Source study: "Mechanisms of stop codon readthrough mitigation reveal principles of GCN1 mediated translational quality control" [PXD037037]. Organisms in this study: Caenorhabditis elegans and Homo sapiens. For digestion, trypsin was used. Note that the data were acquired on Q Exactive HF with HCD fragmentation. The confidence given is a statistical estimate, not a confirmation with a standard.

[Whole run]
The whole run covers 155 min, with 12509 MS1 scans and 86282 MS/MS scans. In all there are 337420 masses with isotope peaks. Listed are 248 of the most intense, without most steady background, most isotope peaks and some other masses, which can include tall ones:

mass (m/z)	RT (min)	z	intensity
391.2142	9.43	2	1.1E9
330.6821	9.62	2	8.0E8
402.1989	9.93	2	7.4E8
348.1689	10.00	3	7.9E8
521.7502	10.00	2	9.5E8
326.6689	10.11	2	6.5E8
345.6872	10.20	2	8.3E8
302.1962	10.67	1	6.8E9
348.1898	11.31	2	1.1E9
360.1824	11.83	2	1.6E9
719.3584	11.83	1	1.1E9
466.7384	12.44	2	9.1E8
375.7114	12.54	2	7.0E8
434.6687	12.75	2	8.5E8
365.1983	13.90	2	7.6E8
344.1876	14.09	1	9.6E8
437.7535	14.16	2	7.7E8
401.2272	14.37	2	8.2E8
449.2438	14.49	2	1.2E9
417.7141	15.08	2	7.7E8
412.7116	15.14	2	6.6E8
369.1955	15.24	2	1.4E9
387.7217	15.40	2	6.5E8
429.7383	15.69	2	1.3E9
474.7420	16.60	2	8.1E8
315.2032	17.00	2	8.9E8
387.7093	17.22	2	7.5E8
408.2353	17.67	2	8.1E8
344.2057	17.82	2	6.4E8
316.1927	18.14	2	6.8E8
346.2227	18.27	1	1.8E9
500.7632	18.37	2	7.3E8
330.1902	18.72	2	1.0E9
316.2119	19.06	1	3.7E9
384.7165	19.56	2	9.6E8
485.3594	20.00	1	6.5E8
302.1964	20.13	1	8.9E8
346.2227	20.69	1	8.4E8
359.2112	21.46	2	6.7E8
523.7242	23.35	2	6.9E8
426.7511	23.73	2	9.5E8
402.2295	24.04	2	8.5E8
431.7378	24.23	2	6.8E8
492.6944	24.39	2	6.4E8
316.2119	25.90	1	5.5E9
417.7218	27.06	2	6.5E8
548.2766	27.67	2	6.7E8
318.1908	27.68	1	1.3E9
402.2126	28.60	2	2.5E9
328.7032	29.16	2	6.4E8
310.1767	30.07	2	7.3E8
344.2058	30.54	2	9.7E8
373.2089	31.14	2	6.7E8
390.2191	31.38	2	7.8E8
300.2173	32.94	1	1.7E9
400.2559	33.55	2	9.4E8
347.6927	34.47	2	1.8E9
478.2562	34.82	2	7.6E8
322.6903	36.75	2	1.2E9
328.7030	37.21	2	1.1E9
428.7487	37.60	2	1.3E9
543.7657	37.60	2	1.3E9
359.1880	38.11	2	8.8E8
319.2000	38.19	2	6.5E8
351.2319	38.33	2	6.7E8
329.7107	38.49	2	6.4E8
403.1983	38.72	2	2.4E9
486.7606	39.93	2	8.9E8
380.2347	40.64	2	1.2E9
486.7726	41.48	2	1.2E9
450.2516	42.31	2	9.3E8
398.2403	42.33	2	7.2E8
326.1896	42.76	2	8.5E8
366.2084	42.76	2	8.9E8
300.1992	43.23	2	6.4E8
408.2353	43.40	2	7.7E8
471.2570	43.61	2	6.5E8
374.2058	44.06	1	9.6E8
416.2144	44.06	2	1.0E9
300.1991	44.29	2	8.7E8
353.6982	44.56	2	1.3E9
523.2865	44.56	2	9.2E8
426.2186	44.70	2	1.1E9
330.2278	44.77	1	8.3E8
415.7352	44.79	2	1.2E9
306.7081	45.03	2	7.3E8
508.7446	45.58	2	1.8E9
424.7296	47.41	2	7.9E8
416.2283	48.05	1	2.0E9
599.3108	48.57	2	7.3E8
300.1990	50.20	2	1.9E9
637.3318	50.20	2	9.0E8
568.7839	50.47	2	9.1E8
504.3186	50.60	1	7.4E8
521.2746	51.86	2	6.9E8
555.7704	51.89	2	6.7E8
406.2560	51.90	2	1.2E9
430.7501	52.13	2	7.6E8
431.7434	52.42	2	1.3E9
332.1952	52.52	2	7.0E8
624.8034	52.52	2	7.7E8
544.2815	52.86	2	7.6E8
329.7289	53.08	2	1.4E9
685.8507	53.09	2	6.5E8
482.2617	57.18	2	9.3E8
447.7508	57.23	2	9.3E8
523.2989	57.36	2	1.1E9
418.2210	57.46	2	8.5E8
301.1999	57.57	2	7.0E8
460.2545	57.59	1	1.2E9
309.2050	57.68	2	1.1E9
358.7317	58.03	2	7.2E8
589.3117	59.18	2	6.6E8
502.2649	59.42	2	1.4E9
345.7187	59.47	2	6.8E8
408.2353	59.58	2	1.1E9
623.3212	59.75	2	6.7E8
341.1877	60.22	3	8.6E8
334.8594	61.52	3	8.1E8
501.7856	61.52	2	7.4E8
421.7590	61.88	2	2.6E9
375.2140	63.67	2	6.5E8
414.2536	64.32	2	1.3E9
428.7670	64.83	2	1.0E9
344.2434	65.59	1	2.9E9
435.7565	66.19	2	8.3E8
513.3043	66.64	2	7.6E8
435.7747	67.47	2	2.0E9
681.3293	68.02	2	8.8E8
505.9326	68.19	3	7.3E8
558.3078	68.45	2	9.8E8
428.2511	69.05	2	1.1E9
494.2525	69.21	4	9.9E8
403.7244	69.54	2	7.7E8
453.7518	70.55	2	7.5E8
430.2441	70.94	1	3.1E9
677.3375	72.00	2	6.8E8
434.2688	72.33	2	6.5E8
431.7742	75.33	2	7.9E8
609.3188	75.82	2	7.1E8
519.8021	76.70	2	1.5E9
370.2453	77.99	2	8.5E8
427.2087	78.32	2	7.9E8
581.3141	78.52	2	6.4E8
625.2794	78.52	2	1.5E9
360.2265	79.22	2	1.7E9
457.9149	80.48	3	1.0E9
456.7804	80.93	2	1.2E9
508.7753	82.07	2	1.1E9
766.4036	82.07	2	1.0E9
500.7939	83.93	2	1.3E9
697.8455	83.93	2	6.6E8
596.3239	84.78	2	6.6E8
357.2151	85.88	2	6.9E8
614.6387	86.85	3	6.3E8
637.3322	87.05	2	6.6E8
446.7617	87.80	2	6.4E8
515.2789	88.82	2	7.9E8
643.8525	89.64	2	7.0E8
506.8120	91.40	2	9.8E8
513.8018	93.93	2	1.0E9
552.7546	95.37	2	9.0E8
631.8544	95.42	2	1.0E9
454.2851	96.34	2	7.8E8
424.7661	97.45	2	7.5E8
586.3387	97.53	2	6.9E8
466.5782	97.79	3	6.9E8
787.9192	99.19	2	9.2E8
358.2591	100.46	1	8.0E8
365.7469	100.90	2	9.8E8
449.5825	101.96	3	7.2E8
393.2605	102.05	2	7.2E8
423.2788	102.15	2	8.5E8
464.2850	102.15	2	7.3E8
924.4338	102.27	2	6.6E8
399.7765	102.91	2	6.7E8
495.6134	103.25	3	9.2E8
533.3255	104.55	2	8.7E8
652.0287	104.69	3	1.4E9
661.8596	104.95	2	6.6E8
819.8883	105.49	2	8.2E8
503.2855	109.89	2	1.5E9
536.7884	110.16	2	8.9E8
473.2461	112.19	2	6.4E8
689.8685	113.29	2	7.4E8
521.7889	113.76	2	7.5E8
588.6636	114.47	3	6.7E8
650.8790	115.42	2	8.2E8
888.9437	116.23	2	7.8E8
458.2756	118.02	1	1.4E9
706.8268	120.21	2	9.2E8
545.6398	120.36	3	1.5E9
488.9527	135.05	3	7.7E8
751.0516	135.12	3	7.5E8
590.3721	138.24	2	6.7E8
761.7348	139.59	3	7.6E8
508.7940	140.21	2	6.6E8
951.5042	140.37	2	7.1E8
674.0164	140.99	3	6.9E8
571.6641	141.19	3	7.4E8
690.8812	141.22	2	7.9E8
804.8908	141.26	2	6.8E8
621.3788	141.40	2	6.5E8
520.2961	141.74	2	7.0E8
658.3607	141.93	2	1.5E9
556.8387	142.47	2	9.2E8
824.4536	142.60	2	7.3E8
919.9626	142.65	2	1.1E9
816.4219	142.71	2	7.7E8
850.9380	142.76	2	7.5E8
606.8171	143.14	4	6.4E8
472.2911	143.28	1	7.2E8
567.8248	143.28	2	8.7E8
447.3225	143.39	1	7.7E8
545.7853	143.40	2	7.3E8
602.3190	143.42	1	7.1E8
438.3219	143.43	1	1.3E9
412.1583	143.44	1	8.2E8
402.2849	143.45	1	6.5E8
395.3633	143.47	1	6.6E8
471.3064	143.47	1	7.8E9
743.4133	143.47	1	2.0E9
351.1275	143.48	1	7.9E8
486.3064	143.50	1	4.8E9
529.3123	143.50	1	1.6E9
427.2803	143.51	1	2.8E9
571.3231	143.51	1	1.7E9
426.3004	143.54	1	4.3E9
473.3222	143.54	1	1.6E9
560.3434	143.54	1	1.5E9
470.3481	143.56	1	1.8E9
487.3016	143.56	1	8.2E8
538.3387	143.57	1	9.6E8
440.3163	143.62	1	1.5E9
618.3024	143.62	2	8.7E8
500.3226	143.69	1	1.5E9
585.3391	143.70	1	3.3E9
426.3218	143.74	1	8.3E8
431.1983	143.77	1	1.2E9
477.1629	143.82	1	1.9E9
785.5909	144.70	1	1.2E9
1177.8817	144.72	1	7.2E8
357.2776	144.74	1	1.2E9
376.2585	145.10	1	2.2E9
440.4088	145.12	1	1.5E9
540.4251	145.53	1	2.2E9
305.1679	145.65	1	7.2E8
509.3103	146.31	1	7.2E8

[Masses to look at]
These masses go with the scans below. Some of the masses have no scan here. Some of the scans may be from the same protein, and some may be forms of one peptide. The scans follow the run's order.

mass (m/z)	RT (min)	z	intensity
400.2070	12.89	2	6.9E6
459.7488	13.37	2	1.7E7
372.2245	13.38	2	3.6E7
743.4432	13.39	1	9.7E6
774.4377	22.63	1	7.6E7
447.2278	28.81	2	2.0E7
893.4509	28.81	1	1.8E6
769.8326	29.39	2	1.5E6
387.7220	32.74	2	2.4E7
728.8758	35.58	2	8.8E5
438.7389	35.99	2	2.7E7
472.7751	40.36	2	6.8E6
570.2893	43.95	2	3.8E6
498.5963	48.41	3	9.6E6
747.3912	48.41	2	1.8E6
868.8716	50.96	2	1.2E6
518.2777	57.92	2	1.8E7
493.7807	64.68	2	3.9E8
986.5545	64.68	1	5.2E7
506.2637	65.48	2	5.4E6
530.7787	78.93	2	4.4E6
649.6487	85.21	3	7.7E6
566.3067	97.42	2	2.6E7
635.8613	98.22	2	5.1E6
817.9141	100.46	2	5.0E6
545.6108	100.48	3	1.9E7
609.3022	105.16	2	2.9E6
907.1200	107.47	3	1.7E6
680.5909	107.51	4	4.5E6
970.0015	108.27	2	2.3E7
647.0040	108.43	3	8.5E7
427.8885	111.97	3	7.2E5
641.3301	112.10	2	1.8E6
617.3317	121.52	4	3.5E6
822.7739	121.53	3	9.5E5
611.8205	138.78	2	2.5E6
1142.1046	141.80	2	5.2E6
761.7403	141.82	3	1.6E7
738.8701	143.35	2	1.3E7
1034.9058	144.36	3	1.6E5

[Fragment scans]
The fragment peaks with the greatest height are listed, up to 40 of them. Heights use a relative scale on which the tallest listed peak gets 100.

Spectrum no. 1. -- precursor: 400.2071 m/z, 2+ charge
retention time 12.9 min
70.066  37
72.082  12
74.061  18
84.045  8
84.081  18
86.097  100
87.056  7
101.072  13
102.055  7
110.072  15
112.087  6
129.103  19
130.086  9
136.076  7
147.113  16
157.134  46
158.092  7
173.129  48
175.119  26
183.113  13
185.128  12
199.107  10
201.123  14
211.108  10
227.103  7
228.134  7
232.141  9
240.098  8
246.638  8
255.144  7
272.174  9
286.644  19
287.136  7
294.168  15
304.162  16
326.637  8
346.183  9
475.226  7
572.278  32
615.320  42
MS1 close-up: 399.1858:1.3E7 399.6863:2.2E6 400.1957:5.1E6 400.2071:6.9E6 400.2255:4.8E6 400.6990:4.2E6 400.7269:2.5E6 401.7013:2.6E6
Call: INPENGR
Est. probability: 0.85
Protein: Calpain clp-4 (clp-4, Q8IAA9)
Peak annotations: 175.119: y1 | 232.141: y2 | 346.183: y3 | 475.226: y4 | 572.278: y5 | 286.644: y5 2+ | 228.134: b2 | 158.092: y1-NH3 | 211.108: b2-NH3 | 70.066: imm. P | 84.045: imm. E-H2O | 86.097: imm. L/I | 87.056: imm. N | 102.055: imm. E | 112.087: imm. R-NH3

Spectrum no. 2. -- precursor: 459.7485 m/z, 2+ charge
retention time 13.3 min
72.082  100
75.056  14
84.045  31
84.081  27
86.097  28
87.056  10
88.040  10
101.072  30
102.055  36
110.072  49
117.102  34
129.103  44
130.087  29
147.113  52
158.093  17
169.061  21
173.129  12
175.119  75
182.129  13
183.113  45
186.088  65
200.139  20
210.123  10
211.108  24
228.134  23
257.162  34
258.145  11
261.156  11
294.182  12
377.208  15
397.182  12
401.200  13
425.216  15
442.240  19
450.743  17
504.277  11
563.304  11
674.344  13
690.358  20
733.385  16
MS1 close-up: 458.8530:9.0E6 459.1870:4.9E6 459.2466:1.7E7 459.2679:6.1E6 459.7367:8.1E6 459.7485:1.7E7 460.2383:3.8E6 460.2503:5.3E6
Call: QVQSVTEK
Est. probability: 0.95
Protein: Putative syntaxin-2 (syx-2, Q20574)
Peak annotations: 147.113: y1 | 377.208: y3 | 563.304: y5 | 228.134: b2 | 129.103: y1-H2O | 130.087: y1-NH3 | 258.145: y2-H2O | 674.344: y6-NH3 | 210.123: b2-H2O | 211.108: b2-NH3 | 425.216: b4-H2O | 101.072: a1 | 200.139: a2 | 450.743: precursor-H2O 2+ | 72.082: imm. V | 84.045: imm. E-H2O | 84.081: imm. K-NH3 | 102.055: imm. E

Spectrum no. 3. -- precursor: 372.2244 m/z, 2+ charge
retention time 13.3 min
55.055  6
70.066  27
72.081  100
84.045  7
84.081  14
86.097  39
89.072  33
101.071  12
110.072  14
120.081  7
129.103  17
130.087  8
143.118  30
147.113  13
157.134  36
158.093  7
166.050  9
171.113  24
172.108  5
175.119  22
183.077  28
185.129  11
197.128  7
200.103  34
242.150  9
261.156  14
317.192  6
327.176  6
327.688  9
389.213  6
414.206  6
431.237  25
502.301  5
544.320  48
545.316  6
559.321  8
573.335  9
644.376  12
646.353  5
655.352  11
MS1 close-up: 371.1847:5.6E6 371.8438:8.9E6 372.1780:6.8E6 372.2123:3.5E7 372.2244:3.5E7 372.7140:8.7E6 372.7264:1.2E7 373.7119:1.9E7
Call: VAAIQNK
Est. probability: 0.98
Protein: Beta-ureidopropionase (upb-1, Q19437)
Peak annotations: 147.113: y1 | 261.156: y2 | 389.213: y3 | 502.301: y4 | 573.335: y5 | 644.376: y6 | 171.113: b2 | 242.150: b3 | 129.103: y1-H2O | 130.087: y1-NH3 | 143.118: a2 | 72.081: imm. V | 84.045: imm. Q-NH3 | 84.081: imm. K-NH3 | 86.097: imm. L/I | 101.071: imm. Q

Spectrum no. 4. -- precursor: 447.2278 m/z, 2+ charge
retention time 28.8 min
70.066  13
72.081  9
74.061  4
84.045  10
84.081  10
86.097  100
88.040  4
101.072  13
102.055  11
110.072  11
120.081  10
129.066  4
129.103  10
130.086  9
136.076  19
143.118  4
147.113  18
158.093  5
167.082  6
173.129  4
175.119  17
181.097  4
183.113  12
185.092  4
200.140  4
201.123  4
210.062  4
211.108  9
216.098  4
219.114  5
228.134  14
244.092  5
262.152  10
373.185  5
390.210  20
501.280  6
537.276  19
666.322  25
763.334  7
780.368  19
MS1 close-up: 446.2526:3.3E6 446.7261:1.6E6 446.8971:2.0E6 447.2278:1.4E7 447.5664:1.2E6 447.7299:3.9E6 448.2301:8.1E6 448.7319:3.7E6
Call: LNEFQSR
Est. probability: 0.99
Protein: Putative syntaxin-2 (syx-2, Q20574)
Peak annotations: 175.119: y1 | 262.152: y2 | 390.210: y3 | 537.276: y4 | 666.322: y5 | 780.368: y6 | 228.134: b2 | 158.093: y1-NH3 | 373.185: y3-NH3 | 763.334: y6-NH3 | 211.108: b2-NH3 | 200.140: a2 | 216.098: internal QS | 244.092: internal NE | 84.045: imm. E-H2O | 86.097: imm. L/I | 101.072: imm. Q | 102.055: imm. E | 120.081: imm. F

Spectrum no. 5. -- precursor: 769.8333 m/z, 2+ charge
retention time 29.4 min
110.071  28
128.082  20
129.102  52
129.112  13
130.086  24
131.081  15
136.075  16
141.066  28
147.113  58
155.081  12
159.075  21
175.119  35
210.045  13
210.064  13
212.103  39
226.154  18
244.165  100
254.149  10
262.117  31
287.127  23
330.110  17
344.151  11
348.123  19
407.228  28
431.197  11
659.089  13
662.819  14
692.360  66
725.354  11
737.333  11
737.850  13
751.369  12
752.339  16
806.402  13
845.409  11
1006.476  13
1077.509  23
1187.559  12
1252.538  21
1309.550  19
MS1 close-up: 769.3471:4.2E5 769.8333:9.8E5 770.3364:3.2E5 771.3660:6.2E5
Call: GTAGGC(cam)NN(deam)NPSTYPK
Est. probability: 0.60
Alternatives: GTAGGC(cam)N(deam)NNPSTYPK, 0.35
These differ only in where the modification sits.
Protein: Calpain clp-4 (clp-4, Q8IAA9)
Peak annotations (first sequence): 147.113: y1 | 244.165: y2 | 407.228: y3 | 692.360: y6 | 806.402: y7 | 1252.538: y11 | 1309.550: y12 | 159.075: b2 | 344.151: b5 | 129.102: y1-H2O | 130.086: y1-NH3 | 226.154: y2-H2O | 141.066: b2-H2O | 212.103: b3-H2O | 131.081: a2 | 136.075: imm. Y

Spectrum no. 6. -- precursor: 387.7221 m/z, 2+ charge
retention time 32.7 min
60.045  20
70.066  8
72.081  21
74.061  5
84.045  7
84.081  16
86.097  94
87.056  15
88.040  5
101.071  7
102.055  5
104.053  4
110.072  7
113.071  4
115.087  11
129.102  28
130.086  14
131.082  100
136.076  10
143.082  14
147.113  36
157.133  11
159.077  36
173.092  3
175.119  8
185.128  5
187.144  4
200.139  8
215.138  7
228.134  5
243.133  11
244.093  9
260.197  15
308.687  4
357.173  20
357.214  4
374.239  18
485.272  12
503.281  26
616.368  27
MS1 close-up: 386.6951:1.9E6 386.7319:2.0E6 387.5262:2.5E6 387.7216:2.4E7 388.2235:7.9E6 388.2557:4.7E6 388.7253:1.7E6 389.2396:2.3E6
Call: no reliable match

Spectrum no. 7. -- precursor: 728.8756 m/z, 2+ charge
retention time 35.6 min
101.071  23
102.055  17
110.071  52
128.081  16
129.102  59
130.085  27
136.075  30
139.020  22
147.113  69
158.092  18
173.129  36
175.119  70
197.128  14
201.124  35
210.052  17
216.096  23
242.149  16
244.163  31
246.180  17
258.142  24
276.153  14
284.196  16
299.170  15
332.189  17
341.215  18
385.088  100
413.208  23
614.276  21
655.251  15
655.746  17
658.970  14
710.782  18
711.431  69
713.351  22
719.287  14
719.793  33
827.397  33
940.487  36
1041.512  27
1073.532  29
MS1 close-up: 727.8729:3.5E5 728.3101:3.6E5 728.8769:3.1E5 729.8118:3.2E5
Call: ISSQTLNVNSHEK
Est. probability: 0.99
Protein: Monensin-resistant homolog 2 (mon-2, Q19338)
Peak annotations: 147.113: y1 | 276.153: y2 | 413.208: y3 | 614.276: y5 | 713.351: y6 | 827.397: y7 | 940.487: y8 | 1041.512: y9 | 201.124: b2 | 129.102: y1-H2O | 130.085: y1-NH3 | 258.142: y2-H2O | 173.129: a2 | 101.071: imm. Q | 102.055: imm. E | 110.071: imm. H

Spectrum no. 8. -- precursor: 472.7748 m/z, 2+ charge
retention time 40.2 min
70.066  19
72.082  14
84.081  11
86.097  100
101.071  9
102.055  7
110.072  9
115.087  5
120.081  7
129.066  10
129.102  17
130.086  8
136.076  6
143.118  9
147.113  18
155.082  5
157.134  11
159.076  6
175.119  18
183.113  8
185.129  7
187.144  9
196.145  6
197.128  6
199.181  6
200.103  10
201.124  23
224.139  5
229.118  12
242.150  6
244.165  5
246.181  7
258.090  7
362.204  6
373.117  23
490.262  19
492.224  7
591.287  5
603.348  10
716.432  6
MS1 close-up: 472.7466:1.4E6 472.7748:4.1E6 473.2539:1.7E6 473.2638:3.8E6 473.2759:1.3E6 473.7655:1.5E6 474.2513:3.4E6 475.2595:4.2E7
Call: EVIIGASQK
Est. probability: 0.99
Protein: Phosphatidylserine decarboxylase proenzyme, mitochondrial (psd-1, Q10949)
Peak annotations: 147.113: y1 | 362.204: y3 | 490.262: y5 | 603.348: y6 | 716.432: y7 | 229.118: b2 | 129.102: y1-H2O | 130.086: y1-NH3 | 102.055: a1 | 201.124: a2 | 129.066: internal GA | 159.076: internal AS | 242.150: internal IGA | 72.082: imm. V | 84.081: imm. K-NH3 | 86.097: imm. L/I | 101.071: imm. Q

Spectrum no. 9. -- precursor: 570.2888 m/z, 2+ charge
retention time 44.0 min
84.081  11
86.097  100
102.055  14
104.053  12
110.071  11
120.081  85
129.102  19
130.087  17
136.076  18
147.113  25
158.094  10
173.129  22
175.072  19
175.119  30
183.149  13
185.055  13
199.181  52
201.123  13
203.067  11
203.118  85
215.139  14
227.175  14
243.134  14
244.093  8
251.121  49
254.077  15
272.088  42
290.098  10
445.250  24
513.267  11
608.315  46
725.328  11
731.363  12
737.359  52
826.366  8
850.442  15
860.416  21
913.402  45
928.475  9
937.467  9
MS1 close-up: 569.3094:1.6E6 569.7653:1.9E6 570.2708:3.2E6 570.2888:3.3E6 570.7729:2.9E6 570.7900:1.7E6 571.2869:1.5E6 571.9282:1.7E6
Call: LLSTSNEYGR
Est. probability: 0.85
Protein: Tyrosine-protein phosphatase Lar-like (ptp-3, Q9BMN8)
Peak annotations: 175.119: y1 | 725.328: y6 | 826.366: y7 | 913.402: y8 | 227.175: b2 | 158.094: y1-NH3 | 199.181: a2 | 86.097: imm. L/I | 102.055: imm. E | 136.076: imm. Y
Looks chimeric with: DSSLEYAQAR (2+, m/z 570.27): 203.067: b2 | 290.098: b3 | 445.250: y4 | 608.315: y5 | 737.359: y6 | 850.442: y7

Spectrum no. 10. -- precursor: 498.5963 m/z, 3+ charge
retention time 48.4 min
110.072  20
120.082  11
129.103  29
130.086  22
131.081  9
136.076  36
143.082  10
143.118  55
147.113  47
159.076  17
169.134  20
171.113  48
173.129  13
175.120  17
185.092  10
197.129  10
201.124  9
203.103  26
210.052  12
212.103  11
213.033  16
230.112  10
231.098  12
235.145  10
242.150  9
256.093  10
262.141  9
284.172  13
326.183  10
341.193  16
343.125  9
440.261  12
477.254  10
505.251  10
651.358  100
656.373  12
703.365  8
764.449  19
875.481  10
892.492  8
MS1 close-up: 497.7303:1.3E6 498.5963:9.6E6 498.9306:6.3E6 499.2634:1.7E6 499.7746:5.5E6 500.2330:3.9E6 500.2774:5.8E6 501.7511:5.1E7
Call: VAASDGTQLPNVGHK
Est. probability: 0.99
Protein: Probable GMP synthase [glutamine-hydrolyzing] (gmps-1, Q09580)
Peak annotations: 147.113: y1 | 284.172: y2 | 341.193: y3 | 440.261: y4 | 651.358: y6 | 326.183: y6 2+ | 764.449: y7 | 892.492: y8 | 171.113: b2 | 242.150: b3 | 129.103: y1-H2O | 130.086: y1-NH3 | 875.481: y8-NH3 | 143.118: a2 | 131.081: internal AS-CO | 143.082: internal AA | 159.076: internal AS | 212.103: internal PN | 230.112: internal TQ | 505.251: internal PNVGH | 110.072: imm. H

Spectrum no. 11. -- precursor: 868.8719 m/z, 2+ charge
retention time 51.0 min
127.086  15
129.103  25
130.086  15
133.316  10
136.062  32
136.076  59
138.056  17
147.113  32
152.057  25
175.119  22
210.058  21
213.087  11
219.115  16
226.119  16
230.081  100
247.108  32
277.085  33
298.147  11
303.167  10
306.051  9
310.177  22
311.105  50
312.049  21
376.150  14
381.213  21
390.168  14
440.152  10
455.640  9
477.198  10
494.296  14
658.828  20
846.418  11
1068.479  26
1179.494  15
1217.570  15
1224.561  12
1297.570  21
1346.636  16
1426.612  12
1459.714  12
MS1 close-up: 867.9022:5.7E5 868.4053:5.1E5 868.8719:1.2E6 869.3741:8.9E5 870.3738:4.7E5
Call: YM(ox)ETQSEDDQIAYK
Est. probability: 0.95
Protein: Inhibitor_I29 domain-containing protein (spig-10, Q18399)
Peak annotations: 147.113: y1 | 310.177: y2 | 381.213: y3 | 494.296: y4 | 1068.479: y9 | 1297.570: y11 | 1426.612: y12 | 311.105: b2 | 440.152: b3 | 129.103: y1-H2O | 130.086: y1-NH3 | 1179.494: y10-NH3 | 247.108: b2-CH4SO | 376.150: b3-CH4SO | 477.198: b4-CH4SO | 136.076: imm. Y

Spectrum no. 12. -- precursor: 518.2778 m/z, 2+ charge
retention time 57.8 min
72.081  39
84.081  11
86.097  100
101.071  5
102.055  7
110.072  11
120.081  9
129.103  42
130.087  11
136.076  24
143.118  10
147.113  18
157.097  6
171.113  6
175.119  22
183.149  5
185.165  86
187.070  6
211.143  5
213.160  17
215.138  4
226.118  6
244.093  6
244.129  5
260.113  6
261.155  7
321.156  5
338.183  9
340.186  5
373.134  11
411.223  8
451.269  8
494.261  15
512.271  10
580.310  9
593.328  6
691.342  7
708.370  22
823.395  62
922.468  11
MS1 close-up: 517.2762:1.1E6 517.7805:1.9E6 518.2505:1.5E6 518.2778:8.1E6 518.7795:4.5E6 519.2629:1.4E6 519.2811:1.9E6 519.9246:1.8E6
Call: LVDQEIYR
Est. probability: 0.99
Protein: Calpain clp-4 (clp-4, Q8IAA9)
Peak annotations: 175.119: y1 | 338.183: y2 | 451.269: y3 | 580.310: y4 | 708.370: y5 | 823.395: y6 | 922.468: y7 | 213.160: b2 | 321.156: y2-NH3 | 691.342: y5-NH3 | 185.165: a2 | 244.093: internal DQ | 373.134: internal DQE | 72.081: imm. V | 86.097: imm. L/I | 101.071: imm. Q | 102.055: imm. E | 136.076: imm. Y

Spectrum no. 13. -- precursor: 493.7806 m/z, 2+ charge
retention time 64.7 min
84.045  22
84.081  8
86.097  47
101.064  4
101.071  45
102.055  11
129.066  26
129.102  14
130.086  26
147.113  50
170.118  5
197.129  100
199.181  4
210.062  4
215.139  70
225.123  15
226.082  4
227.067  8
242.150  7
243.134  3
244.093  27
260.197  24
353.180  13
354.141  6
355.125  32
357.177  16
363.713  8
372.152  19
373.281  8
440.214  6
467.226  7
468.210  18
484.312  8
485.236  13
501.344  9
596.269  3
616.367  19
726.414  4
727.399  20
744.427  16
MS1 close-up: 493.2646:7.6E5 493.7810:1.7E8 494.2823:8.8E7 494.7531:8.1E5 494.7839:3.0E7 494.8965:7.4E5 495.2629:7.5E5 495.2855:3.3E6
Call: QN(deam)QLELLK
Est. probability: 0.95
Protein: Putative syntaxin-2 (syx-2, Q20574)
Peak annotations: 147.113: y1 | 260.197: y2 | 373.281: y3 | 244.093: b2 | 372.152: b3 | 485.236: b4 | 129.102: y1-H2O | 130.086: y1-NH3 | 484.312: y4-H2O | 226.082: b2-H2O | 227.067: b2-NH3 | 354.141: b3-H2O | 355.125: b3-NH3 | 467.226: b4-H2O | 468.210: b4-NH3 | 596.269: b5-H2O | 101.071: a1 | 215.139: internal LE-CO | 225.123: internal LE-H2O | 242.150: internal QL | 243.134: internal LE | 357.177: internal N(deam)QL | 84.045: imm. E-H2O | 84.081: imm. K-NH3 | 86.097: imm. L/I | 102.055: imm. E

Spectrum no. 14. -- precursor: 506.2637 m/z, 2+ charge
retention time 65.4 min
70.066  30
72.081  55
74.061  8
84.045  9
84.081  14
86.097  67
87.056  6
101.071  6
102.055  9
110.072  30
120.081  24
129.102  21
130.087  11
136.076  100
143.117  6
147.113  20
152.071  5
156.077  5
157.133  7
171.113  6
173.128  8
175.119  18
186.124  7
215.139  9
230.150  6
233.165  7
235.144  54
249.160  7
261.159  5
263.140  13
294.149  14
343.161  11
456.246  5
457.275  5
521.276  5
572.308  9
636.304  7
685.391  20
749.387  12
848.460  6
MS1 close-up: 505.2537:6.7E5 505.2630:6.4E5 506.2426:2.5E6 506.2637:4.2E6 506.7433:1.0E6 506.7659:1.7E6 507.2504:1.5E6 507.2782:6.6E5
Call: VYLDNLM(ox)K
Est. probability: 0.99
Protein: Calpain clp-4 (clp-4, Q8IAA9)
Peak annotations: 147.113: y1 | 294.149: y2 | 521.276: y4 | 636.304: y5 | 749.387: y6 | 263.140: b2 | 129.102: y1-H2O | 130.087: y1-NH3 | 230.150: y2-CH4SO | 457.275: y4-CH4SO | 572.308: y5-CH4SO | 685.391: y6-CH4SO | 235.144: a2 | 343.161: internal LDN | 456.246: internal LDNL | 72.081: imm. V | 84.081: imm. K-NH3 | 86.097: imm. L/I | 87.056: imm. N | 136.076: imm. Y

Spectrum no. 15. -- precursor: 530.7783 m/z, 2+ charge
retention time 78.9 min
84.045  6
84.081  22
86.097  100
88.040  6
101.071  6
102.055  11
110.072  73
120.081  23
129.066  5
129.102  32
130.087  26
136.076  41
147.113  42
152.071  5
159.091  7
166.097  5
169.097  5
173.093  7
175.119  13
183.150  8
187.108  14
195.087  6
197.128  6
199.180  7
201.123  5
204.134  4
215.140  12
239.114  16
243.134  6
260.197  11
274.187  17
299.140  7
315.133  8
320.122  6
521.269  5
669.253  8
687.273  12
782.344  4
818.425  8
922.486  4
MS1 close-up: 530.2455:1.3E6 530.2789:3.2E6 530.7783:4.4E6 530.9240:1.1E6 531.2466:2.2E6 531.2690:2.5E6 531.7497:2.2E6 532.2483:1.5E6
Call: HTEFGDLLK picked at isotope +1
Est. probability: 0.99
Protein: Monensin-resistant homolog 2 (mon-2, Q19338)
Peak annotations: 147.113: y1 | 260.197: y2 | 922.486: y8 | 239.114: b2 | 687.273: b6 | 129.102: y1-H2O | 130.087: y1-NH3 | 782.344: b7-H2O | 521.269: precursor-H2O 2+ | 320.122: internal FGD | 84.045: imm. E-H2O | 84.081: imm. K-NH3 | 86.097: imm. L/I | 88.040: imm. D | 102.055: imm. E | 110.072: imm. H | 120.081: imm. F

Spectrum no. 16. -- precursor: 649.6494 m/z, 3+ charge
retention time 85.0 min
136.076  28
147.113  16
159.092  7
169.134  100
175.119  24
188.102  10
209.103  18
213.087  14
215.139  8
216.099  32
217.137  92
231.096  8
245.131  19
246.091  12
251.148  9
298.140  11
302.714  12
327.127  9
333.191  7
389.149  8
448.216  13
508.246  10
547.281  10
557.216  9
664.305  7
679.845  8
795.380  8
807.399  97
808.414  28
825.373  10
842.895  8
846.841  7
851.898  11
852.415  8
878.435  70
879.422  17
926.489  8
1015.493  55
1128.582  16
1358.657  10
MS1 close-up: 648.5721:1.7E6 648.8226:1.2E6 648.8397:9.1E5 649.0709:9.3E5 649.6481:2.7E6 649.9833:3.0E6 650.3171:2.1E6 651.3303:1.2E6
Call: IMNTETEIHAPYVSGER
Est. probability: 0.99
Protein: Phosphatidylserine decarboxylase proenzyme, mitochondrial (psd-1, Q10949)
Peak annotations: 175.119: y1 | 448.216: y4 | 547.281: y5 | 807.399: y7 | 878.435: y8 | 1015.493: y9 | 508.246: y9 2+ | 1128.582: y10 | 1358.657: y12 | 679.845: y12 2+ | 851.898: y15 2+ | 245.131: b2 | 216.099: y4-NH3 2+ | 842.895: y15-H2O 2+ | 217.137: a2 | 209.103: internal HA | 213.087: internal TE-H2O | 231.096: internal TE | 246.091: internal MN | 251.148: internal IH | 136.076: imm. Y

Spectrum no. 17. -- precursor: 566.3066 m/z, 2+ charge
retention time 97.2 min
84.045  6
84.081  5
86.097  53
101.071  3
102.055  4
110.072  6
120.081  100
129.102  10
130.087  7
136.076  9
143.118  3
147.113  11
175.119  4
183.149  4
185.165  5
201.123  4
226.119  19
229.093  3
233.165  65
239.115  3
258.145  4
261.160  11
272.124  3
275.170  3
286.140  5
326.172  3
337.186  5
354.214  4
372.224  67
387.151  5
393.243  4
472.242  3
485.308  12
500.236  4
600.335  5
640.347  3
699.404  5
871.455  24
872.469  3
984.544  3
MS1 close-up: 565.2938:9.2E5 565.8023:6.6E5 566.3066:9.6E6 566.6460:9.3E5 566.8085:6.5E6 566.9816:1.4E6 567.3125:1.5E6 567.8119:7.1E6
Call: FLGDVDLPQK
Est. probability: 0.99
Protein: Phosphatidylserine decarboxylase proenzyme, mitochondrial (psd-1, Q10949)
Peak annotations: 147.113: y1 | 275.170: y2 | 372.224: y3 | 485.308: y4 | 600.335: y5 | 699.404: y6 | 871.455: y8 | 984.544: y9 | 261.160: b2 | 129.102: y1-H2O | 130.087: y1-NH3 | 258.145: y2-NH3 | 354.214: y3-H2O | 233.165: a2 | 226.119: internal PQ | 272.124: internal GDV | 286.140: internal LGD | 326.172: internal DLP | 387.151: internal GDVD | 84.045: imm. Q-NH3 | 84.081: imm. K-NH3 | 86.097: imm. L/I | 101.071: imm. Q | 120.081: imm. F

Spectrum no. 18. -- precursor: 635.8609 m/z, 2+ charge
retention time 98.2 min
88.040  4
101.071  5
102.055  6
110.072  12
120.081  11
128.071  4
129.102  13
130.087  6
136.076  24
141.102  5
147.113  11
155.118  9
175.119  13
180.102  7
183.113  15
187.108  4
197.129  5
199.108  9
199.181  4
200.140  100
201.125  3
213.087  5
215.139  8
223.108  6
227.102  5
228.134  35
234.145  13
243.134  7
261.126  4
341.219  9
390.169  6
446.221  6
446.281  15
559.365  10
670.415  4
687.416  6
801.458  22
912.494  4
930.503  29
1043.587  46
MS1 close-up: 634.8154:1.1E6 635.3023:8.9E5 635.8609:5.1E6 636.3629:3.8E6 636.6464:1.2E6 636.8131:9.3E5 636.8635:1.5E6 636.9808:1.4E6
Call: NILENQIGTIR
Est. probability: 0.99
Protein: Putative syntaxin-2 (syx-2, Q20574)
Peak annotations: 175.119: y1 | 559.365: y5 | 687.416: y6 | 801.458: y7 | 930.503: y8 | 1043.587: y9 | 228.134: b2 | 341.219: b3 | 912.494: y8-H2O | 200.140: a2 | 197.129: internal TI-H2O | 215.139: internal TI | 243.134: internal LE | 101.071: imm. Q | 102.055: imm. E

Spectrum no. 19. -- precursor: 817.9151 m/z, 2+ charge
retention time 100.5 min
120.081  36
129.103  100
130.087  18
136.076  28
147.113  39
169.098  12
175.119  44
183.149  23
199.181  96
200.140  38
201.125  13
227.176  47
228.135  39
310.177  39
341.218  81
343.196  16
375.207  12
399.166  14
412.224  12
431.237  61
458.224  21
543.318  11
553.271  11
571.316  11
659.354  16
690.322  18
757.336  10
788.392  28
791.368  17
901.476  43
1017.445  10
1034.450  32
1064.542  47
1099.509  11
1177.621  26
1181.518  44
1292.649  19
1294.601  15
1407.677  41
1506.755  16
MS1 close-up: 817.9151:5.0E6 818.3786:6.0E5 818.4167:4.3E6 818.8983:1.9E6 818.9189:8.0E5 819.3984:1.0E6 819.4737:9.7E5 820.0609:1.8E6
Call: LINLFNETHQDYK
Est. probability: 0.99
Protein: Putative syntaxin-2 (syx-2, Q20574)
Peak annotations: 147.113: y1 | 310.177: y2 | 690.322: y5 | 791.368: y6 | 1034.450: y8 | 1181.518: y9 | 1294.601: y10 | 227.176: b2 | 341.218: b3 | 129.103: y1-H2O | 130.087: y1-NH3 | 1064.542: b9-H2O | 199.181: a2 | 200.140: internal IN-CO | 228.135: internal IN | 120.081: imm. F | 136.076: imm. Y

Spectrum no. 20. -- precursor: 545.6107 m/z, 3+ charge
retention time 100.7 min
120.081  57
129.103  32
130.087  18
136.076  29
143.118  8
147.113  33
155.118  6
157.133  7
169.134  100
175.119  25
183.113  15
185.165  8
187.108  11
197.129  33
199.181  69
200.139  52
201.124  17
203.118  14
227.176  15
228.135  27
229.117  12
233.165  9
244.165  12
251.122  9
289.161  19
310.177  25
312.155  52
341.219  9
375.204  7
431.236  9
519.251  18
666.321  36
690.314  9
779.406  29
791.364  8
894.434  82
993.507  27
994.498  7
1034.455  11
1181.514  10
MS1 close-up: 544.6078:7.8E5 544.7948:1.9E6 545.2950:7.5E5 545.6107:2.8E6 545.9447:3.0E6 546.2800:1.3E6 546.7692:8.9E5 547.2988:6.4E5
The same neutral mass as scan 19, in a different charge state and at about the same time. Shared peaks include scan 19's b2, b3, y1, y2, y6, y8 and y9.
Call: LINLFNETHQDYK
Est. probability: 0.99
Protein: Putative syntaxin-2 (syx-2, Q20574)
Peak annotations: 147.113: y1 | 310.177: y2 | 791.364: y6 | 1034.455: y8 | 1181.514: y9 | 227.176: b2 | 341.219: b3 | 129.103: y1-H2O | 130.087: y1-NH3 | 199.181: a2 | 375.204: internal NLF | 120.081: imm. F | 136.076: imm. Y

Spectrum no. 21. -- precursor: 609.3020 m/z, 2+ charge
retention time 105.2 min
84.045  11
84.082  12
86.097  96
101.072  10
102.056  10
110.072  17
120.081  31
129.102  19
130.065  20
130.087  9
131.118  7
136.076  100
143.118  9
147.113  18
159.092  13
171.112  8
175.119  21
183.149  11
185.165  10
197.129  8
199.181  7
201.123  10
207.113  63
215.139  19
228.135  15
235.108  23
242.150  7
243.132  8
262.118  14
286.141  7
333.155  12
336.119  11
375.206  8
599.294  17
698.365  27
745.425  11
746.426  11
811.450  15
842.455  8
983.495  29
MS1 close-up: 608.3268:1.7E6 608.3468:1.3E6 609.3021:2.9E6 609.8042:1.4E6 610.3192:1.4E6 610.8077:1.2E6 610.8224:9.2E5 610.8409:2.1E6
Call: AYGDIVYNFR
Est. probability: 0.99
Protein: D-aspartate oxidase 1 (ddo-1, O45307) (or a close relative)
Peak annotations: 175.119: y1 | 599.294: y4 | 698.365: y5 | 811.450: y6 | 983.495: y8 | 235.108: b2 | 207.113: a2 | 262.118: internal NF | 286.141: internal GDI | 336.119: internal YGD | 86.097: imm. L/I | 120.081: imm. F | 136.076: imm. Y

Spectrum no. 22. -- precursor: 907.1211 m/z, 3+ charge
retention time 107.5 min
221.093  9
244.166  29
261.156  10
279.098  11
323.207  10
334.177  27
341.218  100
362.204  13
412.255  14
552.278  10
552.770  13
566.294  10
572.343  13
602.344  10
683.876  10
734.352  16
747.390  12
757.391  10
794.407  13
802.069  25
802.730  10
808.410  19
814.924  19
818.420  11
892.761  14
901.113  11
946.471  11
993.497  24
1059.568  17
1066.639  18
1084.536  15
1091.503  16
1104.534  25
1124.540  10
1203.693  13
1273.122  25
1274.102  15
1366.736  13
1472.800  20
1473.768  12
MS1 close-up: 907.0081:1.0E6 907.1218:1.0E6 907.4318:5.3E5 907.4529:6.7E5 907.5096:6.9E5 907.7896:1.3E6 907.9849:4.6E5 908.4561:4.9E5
Call: VTDRFDEVELSPARPPSAAEYVDR
Est. probability: 0.90
Protein: Putative syntaxin-2 (syx-2, Q20574)
Peak annotations: 552.278: y4 | 1104.534: y10 | 552.770: y10 2+ | 814.924: y15 2+ | 993.497: y18 2+ | 1124.540: y20 2+ | 802.069: y21 3+ | 734.352: b6 | 1091.503: b9 | 808.410: b14 2+ | 1084.536: b20 2+ | 1273.122: b23 2+ | 901.113: precursor-H2O 3+

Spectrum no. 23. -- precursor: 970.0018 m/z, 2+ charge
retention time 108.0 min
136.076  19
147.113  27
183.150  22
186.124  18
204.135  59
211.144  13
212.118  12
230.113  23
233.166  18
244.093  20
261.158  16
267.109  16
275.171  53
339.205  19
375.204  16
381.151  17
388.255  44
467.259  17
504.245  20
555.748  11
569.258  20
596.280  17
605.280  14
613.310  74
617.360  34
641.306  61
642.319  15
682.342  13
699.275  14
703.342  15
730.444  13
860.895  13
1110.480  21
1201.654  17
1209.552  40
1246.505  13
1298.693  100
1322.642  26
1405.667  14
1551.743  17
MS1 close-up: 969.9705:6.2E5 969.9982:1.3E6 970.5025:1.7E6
Call: FLNEHPGGEEVITQLAGK
Est. probability: 0.99
Protein: Cytochrome b5 heme-binding domain-containing protein (cytb-5.2, O01816)
Peak annotations: 147.113: y1 | 204.135: y2 | 275.171: y3 | 388.255: y4 | 617.360: y6 | 730.444: y7 | 1201.654: y12 | 1298.693: y13 | 261.158: b2 | 375.204: b3 | 504.245: b4 | 641.306: b5 | 1110.480: b10 | 555.748: b10 2+ | 1209.552: b11 | 605.280: b11 2+ | 1322.642: b12 | 1551.743: b14 | 186.124: y2-H2O | 596.280: b11-H2O 2+ | 1405.667: b13-H2O | 703.342: b13-H2O 2+ | 233.166: a2 | 613.310: a5 | 230.113: internal TQ | 244.093: internal NE | 267.109: internal EH | 381.151: internal NEH | 569.258: internal PGGEEV

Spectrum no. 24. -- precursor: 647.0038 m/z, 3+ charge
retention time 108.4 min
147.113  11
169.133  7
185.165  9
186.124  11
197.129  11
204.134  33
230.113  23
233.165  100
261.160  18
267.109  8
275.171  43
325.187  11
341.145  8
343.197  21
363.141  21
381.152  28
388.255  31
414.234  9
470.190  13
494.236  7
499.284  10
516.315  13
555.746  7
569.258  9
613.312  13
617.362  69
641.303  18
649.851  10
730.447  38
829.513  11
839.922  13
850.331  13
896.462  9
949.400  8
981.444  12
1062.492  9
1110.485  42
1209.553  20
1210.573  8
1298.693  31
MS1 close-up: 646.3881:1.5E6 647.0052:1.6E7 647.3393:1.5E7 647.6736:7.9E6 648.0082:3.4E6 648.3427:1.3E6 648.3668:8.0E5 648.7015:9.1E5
The same neutral mass as scan 23, at another charge and at about the same time. The peaks in common include scan 23's b11, y1, y2, y3, y4, y6, y7 and y13.
Call: FLNEHPGGEEVITQLAGK
Est. probability: 0.99
Protein: Cytochrome b5 heme-binding domain-containing protein (cytb-5.2, O01816)
Peak annotations: 147.113: y1 | 204.134: y2 | 275.171: y3 | 388.255: y4 | 516.315: y5 | 617.362: y6 | 730.447: y7 | 829.513: y8 | 1298.693: y13 | 649.851: y13 2+ | 839.922: y16 2+ | 896.462: y17 2+ | 261.160: b2 | 641.303: b5 | 981.444: b9 | 1110.485: b10 | 555.746: b10 2+ | 1209.553: b11 | 186.124: y2-H2O | 499.284: y5-NH3 | 233.165: a2 | 613.312: a5 | 230.113: internal TQ | 267.109: internal EH | 325.187: internal ITQ-H2O | 341.145: internal PGGE | 343.197: internal ITQ | 363.141: internal NEH-H2O | 381.152: internal NEH | 414.234: internal TQLA | 470.190: internal PGGEE | 494.236: internal LNEH | 569.258: internal PGGEEV

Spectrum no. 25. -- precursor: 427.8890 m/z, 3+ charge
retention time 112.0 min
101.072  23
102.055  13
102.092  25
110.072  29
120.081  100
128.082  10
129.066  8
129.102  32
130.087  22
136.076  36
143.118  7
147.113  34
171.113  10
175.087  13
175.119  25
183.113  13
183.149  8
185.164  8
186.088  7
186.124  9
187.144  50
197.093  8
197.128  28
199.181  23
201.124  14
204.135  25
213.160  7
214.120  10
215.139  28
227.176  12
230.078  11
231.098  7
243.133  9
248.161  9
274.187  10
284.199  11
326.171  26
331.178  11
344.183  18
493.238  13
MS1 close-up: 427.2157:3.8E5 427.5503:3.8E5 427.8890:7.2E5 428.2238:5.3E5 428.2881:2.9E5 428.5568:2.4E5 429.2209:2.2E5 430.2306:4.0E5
Call: LTELFGQGSW(ox)K
Est. probability: 0.40
Protein: MARVEL domain-containing protein (sph-1, O44511), if the peptide is right
Peak annotations: 147.113: y1 | 493.238: y4 | 215.139: b2 | 344.183: b3 | 129.102: y1-H2O | 130.087: y1-NH3 | 331.178: y2-H2O | 197.128: b2-H2O | 326.171: b3-H2O | 187.144: a2 | 186.088: internal GQ | 231.098: internal TE | 243.133: internal EL | 101.072: imm. Q | 102.055: imm. E | 120.081: imm. F

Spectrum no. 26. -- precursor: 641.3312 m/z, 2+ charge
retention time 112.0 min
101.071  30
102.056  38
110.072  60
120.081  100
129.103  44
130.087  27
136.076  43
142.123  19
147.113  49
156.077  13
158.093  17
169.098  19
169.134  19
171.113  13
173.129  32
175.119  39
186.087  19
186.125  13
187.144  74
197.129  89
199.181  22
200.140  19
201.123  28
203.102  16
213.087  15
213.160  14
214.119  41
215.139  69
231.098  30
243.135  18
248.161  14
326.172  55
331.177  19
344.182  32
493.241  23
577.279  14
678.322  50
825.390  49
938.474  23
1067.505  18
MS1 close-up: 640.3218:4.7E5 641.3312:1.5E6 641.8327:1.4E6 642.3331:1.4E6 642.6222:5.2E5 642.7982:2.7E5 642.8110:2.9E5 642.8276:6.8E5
Call: LTELFGQGSW(ox)K
Est. probability: 0.70
Protein: MARVEL domain-containing protein (sph-1, O44511), if the peptide is right
Peak annotations: 147.113: y1 | 493.241: y4 | 678.322: y6 | 825.390: y7 | 938.474: y8 | 215.139: b2 | 344.182: b3 | 129.103: y1-H2O | 130.087: y1-NH3 | 331.177: y2-H2O | 197.129: b2-H2O | 326.172: b3-H2O | 187.144: a2 | 158.093: internal GQ-CO | 186.087: internal GQ | 203.102: internal TE-CO | 213.087: internal TE-H2O | 231.098: internal TE | 243.135: internal EL | 101.071: imm. Q | 102.056: imm. E | 120.081: imm. F

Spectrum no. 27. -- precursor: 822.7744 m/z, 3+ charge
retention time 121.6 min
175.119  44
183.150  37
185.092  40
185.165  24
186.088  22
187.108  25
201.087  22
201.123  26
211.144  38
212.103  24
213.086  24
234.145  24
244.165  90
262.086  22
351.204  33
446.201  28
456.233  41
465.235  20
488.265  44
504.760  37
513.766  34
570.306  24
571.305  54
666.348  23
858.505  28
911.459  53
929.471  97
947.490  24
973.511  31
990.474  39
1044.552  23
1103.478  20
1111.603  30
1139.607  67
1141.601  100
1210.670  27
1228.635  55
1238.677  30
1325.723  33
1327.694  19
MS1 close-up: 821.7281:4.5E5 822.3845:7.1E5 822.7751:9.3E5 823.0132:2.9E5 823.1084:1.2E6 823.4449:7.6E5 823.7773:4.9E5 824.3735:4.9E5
Call: ESTRPISASPLVSPADGTVLHFGK
Est. probability: 0.90
Protein: Phosphatidylserine decarboxylase proenzyme, mitochondrial (psd-1, Q10949)
Peak annotations: 351.204: y3 | 488.265: y4 | 973.511: y9 | 1044.552: y10 | 1141.601: y11 | 571.305: y11 2+ | 1228.635: y12 | 1327.694: y13 | 929.471: b9 | 465.235: b9 2+ | 513.766: b10 2+ | 1139.607: b11 | 570.306: b11 2+ | 1238.677: b12 | 187.108: y2-NH3 | 911.459: b9-H2O | 456.233: b9-H2O 2+ | 504.760: b10-H2O 2+ | 183.150: internal PI-CO | 185.092: internal SP | 201.123: internal IS | 211.144: internal PI

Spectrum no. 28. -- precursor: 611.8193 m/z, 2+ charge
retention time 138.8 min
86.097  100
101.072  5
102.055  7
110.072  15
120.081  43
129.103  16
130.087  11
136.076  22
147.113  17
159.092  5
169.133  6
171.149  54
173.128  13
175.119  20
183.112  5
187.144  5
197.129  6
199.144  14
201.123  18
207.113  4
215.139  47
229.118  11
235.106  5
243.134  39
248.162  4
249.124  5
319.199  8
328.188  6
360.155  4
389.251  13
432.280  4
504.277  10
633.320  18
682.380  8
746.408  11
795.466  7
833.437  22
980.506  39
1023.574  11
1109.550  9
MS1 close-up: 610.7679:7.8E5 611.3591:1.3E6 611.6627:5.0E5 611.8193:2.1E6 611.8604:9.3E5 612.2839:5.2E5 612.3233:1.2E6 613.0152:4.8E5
Call: IEFSIEDLTR
Est. probability: 0.99
Protein: Probable GMP synthase [glutamine-hydrolyzing] (gmps-1, Q09580)
Peak annotations: 175.119: y1 | 389.251: y3 | 504.277: y4 | 633.320: y5 | 746.408: y6 | 833.437: y7 | 980.506: y8 | 1109.550: y9 | 243.134: b2 | 215.139: a2 | 173.128: internal SI-CO | 183.112: internal SI-H2O | 201.123: internal SI | 207.113: internal FS-CO | 229.118: internal DL | 235.106: internal FS | 86.097: imm. L/I | 102.055: imm. E | 120.081: imm. F

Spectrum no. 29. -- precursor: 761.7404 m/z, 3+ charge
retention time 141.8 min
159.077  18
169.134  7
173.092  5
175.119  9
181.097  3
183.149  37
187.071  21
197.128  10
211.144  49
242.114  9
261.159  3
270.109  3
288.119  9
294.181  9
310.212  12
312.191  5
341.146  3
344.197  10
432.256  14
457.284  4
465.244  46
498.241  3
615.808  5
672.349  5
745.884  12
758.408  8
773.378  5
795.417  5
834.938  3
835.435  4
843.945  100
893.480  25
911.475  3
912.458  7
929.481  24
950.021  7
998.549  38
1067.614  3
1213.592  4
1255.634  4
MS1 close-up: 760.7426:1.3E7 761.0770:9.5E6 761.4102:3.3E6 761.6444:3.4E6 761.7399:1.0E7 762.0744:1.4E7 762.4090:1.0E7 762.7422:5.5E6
Call: DATPIVPVFISVDPERDSVAR
Est. probability: 0.99
Protein: Thioredoxin domain-containing protein (sco-1, Q17557)
Peak annotations: 175.119: y1 | 432.256: y4 | 929.481: y8 | 465.244: y8 2+ | 615.808: y11 2+ | 672.349: y12 2+ | 745.884: y13 2+ | 795.417: y14 2+ | 843.945: y15 2+ | 893.480: y16 2+ | 950.021: y17 2+ | 998.549: y18 2+ | 187.071: b2 | 288.119: b3 | 911.475: y8-H2O | 912.458: y8-NH3 | 1213.592: y11-NH3 | 834.938: y15-H2O 2+ | 835.435: y15-NH3 2+ | 270.109: b3-H2O | 159.077: a2 | 169.134: internal VP-CO | 173.092: internal AT | 183.149: internal PI-CO | 197.128: internal VP | 211.144: internal PI | 261.159: internal FI | 294.181: internal TPI-H2O | 310.212: internal PIV | 312.191: internal TPI | 344.197: internal PVF | 457.284: internal PVFI

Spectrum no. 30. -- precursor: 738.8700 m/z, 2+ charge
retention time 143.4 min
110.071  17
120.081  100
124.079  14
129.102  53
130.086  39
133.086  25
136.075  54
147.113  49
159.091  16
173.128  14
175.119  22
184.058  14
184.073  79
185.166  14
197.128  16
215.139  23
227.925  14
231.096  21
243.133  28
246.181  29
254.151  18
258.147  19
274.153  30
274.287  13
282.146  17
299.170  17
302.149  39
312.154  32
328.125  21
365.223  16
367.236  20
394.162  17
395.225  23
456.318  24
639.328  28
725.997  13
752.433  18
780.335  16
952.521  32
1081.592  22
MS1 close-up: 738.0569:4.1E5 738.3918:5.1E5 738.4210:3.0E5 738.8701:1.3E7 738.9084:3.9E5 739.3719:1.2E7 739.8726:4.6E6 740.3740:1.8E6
Call: not identified

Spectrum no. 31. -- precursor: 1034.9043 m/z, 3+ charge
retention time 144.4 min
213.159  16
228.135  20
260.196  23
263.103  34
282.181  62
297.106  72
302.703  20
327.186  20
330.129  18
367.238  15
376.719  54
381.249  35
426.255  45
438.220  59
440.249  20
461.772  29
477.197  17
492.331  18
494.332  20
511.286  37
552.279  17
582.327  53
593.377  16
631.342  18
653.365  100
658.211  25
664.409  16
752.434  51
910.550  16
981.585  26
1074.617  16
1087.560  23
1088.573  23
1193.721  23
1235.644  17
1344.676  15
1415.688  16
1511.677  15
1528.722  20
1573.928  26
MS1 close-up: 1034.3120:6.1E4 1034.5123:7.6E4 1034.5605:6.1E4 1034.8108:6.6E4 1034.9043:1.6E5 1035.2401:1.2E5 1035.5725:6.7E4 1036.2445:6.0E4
Call: none found

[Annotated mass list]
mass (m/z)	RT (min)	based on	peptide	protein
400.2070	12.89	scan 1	INPENGR	clp-4
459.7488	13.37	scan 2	QVQSVTEK	syx-2
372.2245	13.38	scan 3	VAAIQNK	upb-1
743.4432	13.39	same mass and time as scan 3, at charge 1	VAAIQNK	upb-1
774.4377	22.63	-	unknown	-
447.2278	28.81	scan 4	LNEFQSR	syx-2
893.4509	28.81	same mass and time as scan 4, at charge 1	LNEFQSR	syx-2
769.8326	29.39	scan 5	GTAGGC(cam)NN(deam)NPSTYPK (site uncertain)	clp-4
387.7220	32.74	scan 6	unknown	-
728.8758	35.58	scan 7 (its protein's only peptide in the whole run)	ISSQTLNVNSHEK	mon-2 (rests on one peptide)
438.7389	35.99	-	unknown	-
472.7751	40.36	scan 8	EVIIGASQK	psd-1
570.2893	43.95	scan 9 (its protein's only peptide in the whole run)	LLSTSNEYGR	ptp-3 (rests on one peptide)
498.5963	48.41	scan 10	VAASDGTQLPNVGHK	gmps-1
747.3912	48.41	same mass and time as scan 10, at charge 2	VAASDGTQLPNVGHK	gmps-1
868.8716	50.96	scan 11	YM(ox)ETQSEDDQIAYK	spig-10
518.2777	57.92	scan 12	LVDQEIYR	clp-4
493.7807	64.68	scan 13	QN(deam)QLELLK	syx-2
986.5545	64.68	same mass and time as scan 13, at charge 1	QN(deam)QLELLK	syx-2
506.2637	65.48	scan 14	VYLDNLM(ox)K	clp-4
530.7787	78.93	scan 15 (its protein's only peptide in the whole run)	HTEFGDLLK picked at isotope +1	mon-2 (rests on one peptide)
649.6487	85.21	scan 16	IMNTETEIHAPYVSGER	psd-1
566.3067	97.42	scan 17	FLGDVDLPQK	psd-1
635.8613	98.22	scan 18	NILENQIGTIR	syx-2
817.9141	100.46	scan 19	LINLFNETHQDYK	syx-2
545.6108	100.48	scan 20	LINLFNETHQDYK	syx-2
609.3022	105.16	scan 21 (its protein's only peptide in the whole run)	AYGDIVYNFR	ddo-1 (or a close relative) (rests on one peptide)
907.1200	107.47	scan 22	VTDRFDEVELSPARPPSAAEYVDR	syx-2
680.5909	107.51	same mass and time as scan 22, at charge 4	VTDRFDEVELSPARPPSAAEYVDR	syx-2
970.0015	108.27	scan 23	FLNEHPGGEEVITQLAGK	cytb-5.2
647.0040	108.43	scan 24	FLNEHPGGEEVITQLAGK	cytb-5.2
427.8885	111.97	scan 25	LTELFGQGSW(ox)K (only a guess)	sph-1, if the peptide is right
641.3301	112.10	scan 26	LTELFGQGSW(ox)K (uncertain)	sph-1, if the peptide is right
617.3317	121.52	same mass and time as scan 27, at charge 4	ESTRPISASPLVSPADGTVLHFGK	psd-1
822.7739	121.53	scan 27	ESTRPISASPLVSPADGTVLHFGK	psd-1
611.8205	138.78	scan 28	IEFSIEDLTR	gmps-1
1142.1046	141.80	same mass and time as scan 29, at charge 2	DATPIVPVFISVDPERDSVAR	sco-1
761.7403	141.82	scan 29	DATPIVPVFISVDPERDSVAR	sco-1
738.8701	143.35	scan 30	unknown	-
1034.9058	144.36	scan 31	unknown	-

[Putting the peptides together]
- Scans 1, 5, 12 and 14: 4 peptides of Calpain clp-4 (clp-4, Q8IAA9). These scans cover residues 7-14, 116-122, 148-155 and 576-590 of its 716 residues.
- Scans 2, 4, 13, 18, 19, 20 and 22: 6 peptides of Putative syntaxin-2 (syx-2, Q20574). These scans cover residues 5-35, 73-83, 106-113, 117-124 and 130-142 of its 299 residues.
- Scans 7 and 15: 2 peptides of Monensin-resistant homolog 2 (mon-2, Q19338). These scans cover residues 266-274 and 1122-1134 of its 1646 residues.
- Scans 8, 16, 17 and 27: 4 peptides of Phosphatidylserine decarboxylase proenzyme, mitochondrial (psd-1, Q10949). These scans cover residues 46-54, 166-189, 208-217 and 320-336 of its 377 residues.
- Scans 10 and 28: 2 peptides of Probable GMP synthase [glutamine-hydrolyzing] (gmps-1, Q09580). These scans cover residues 610-619 and 645-659 of its 745 residues.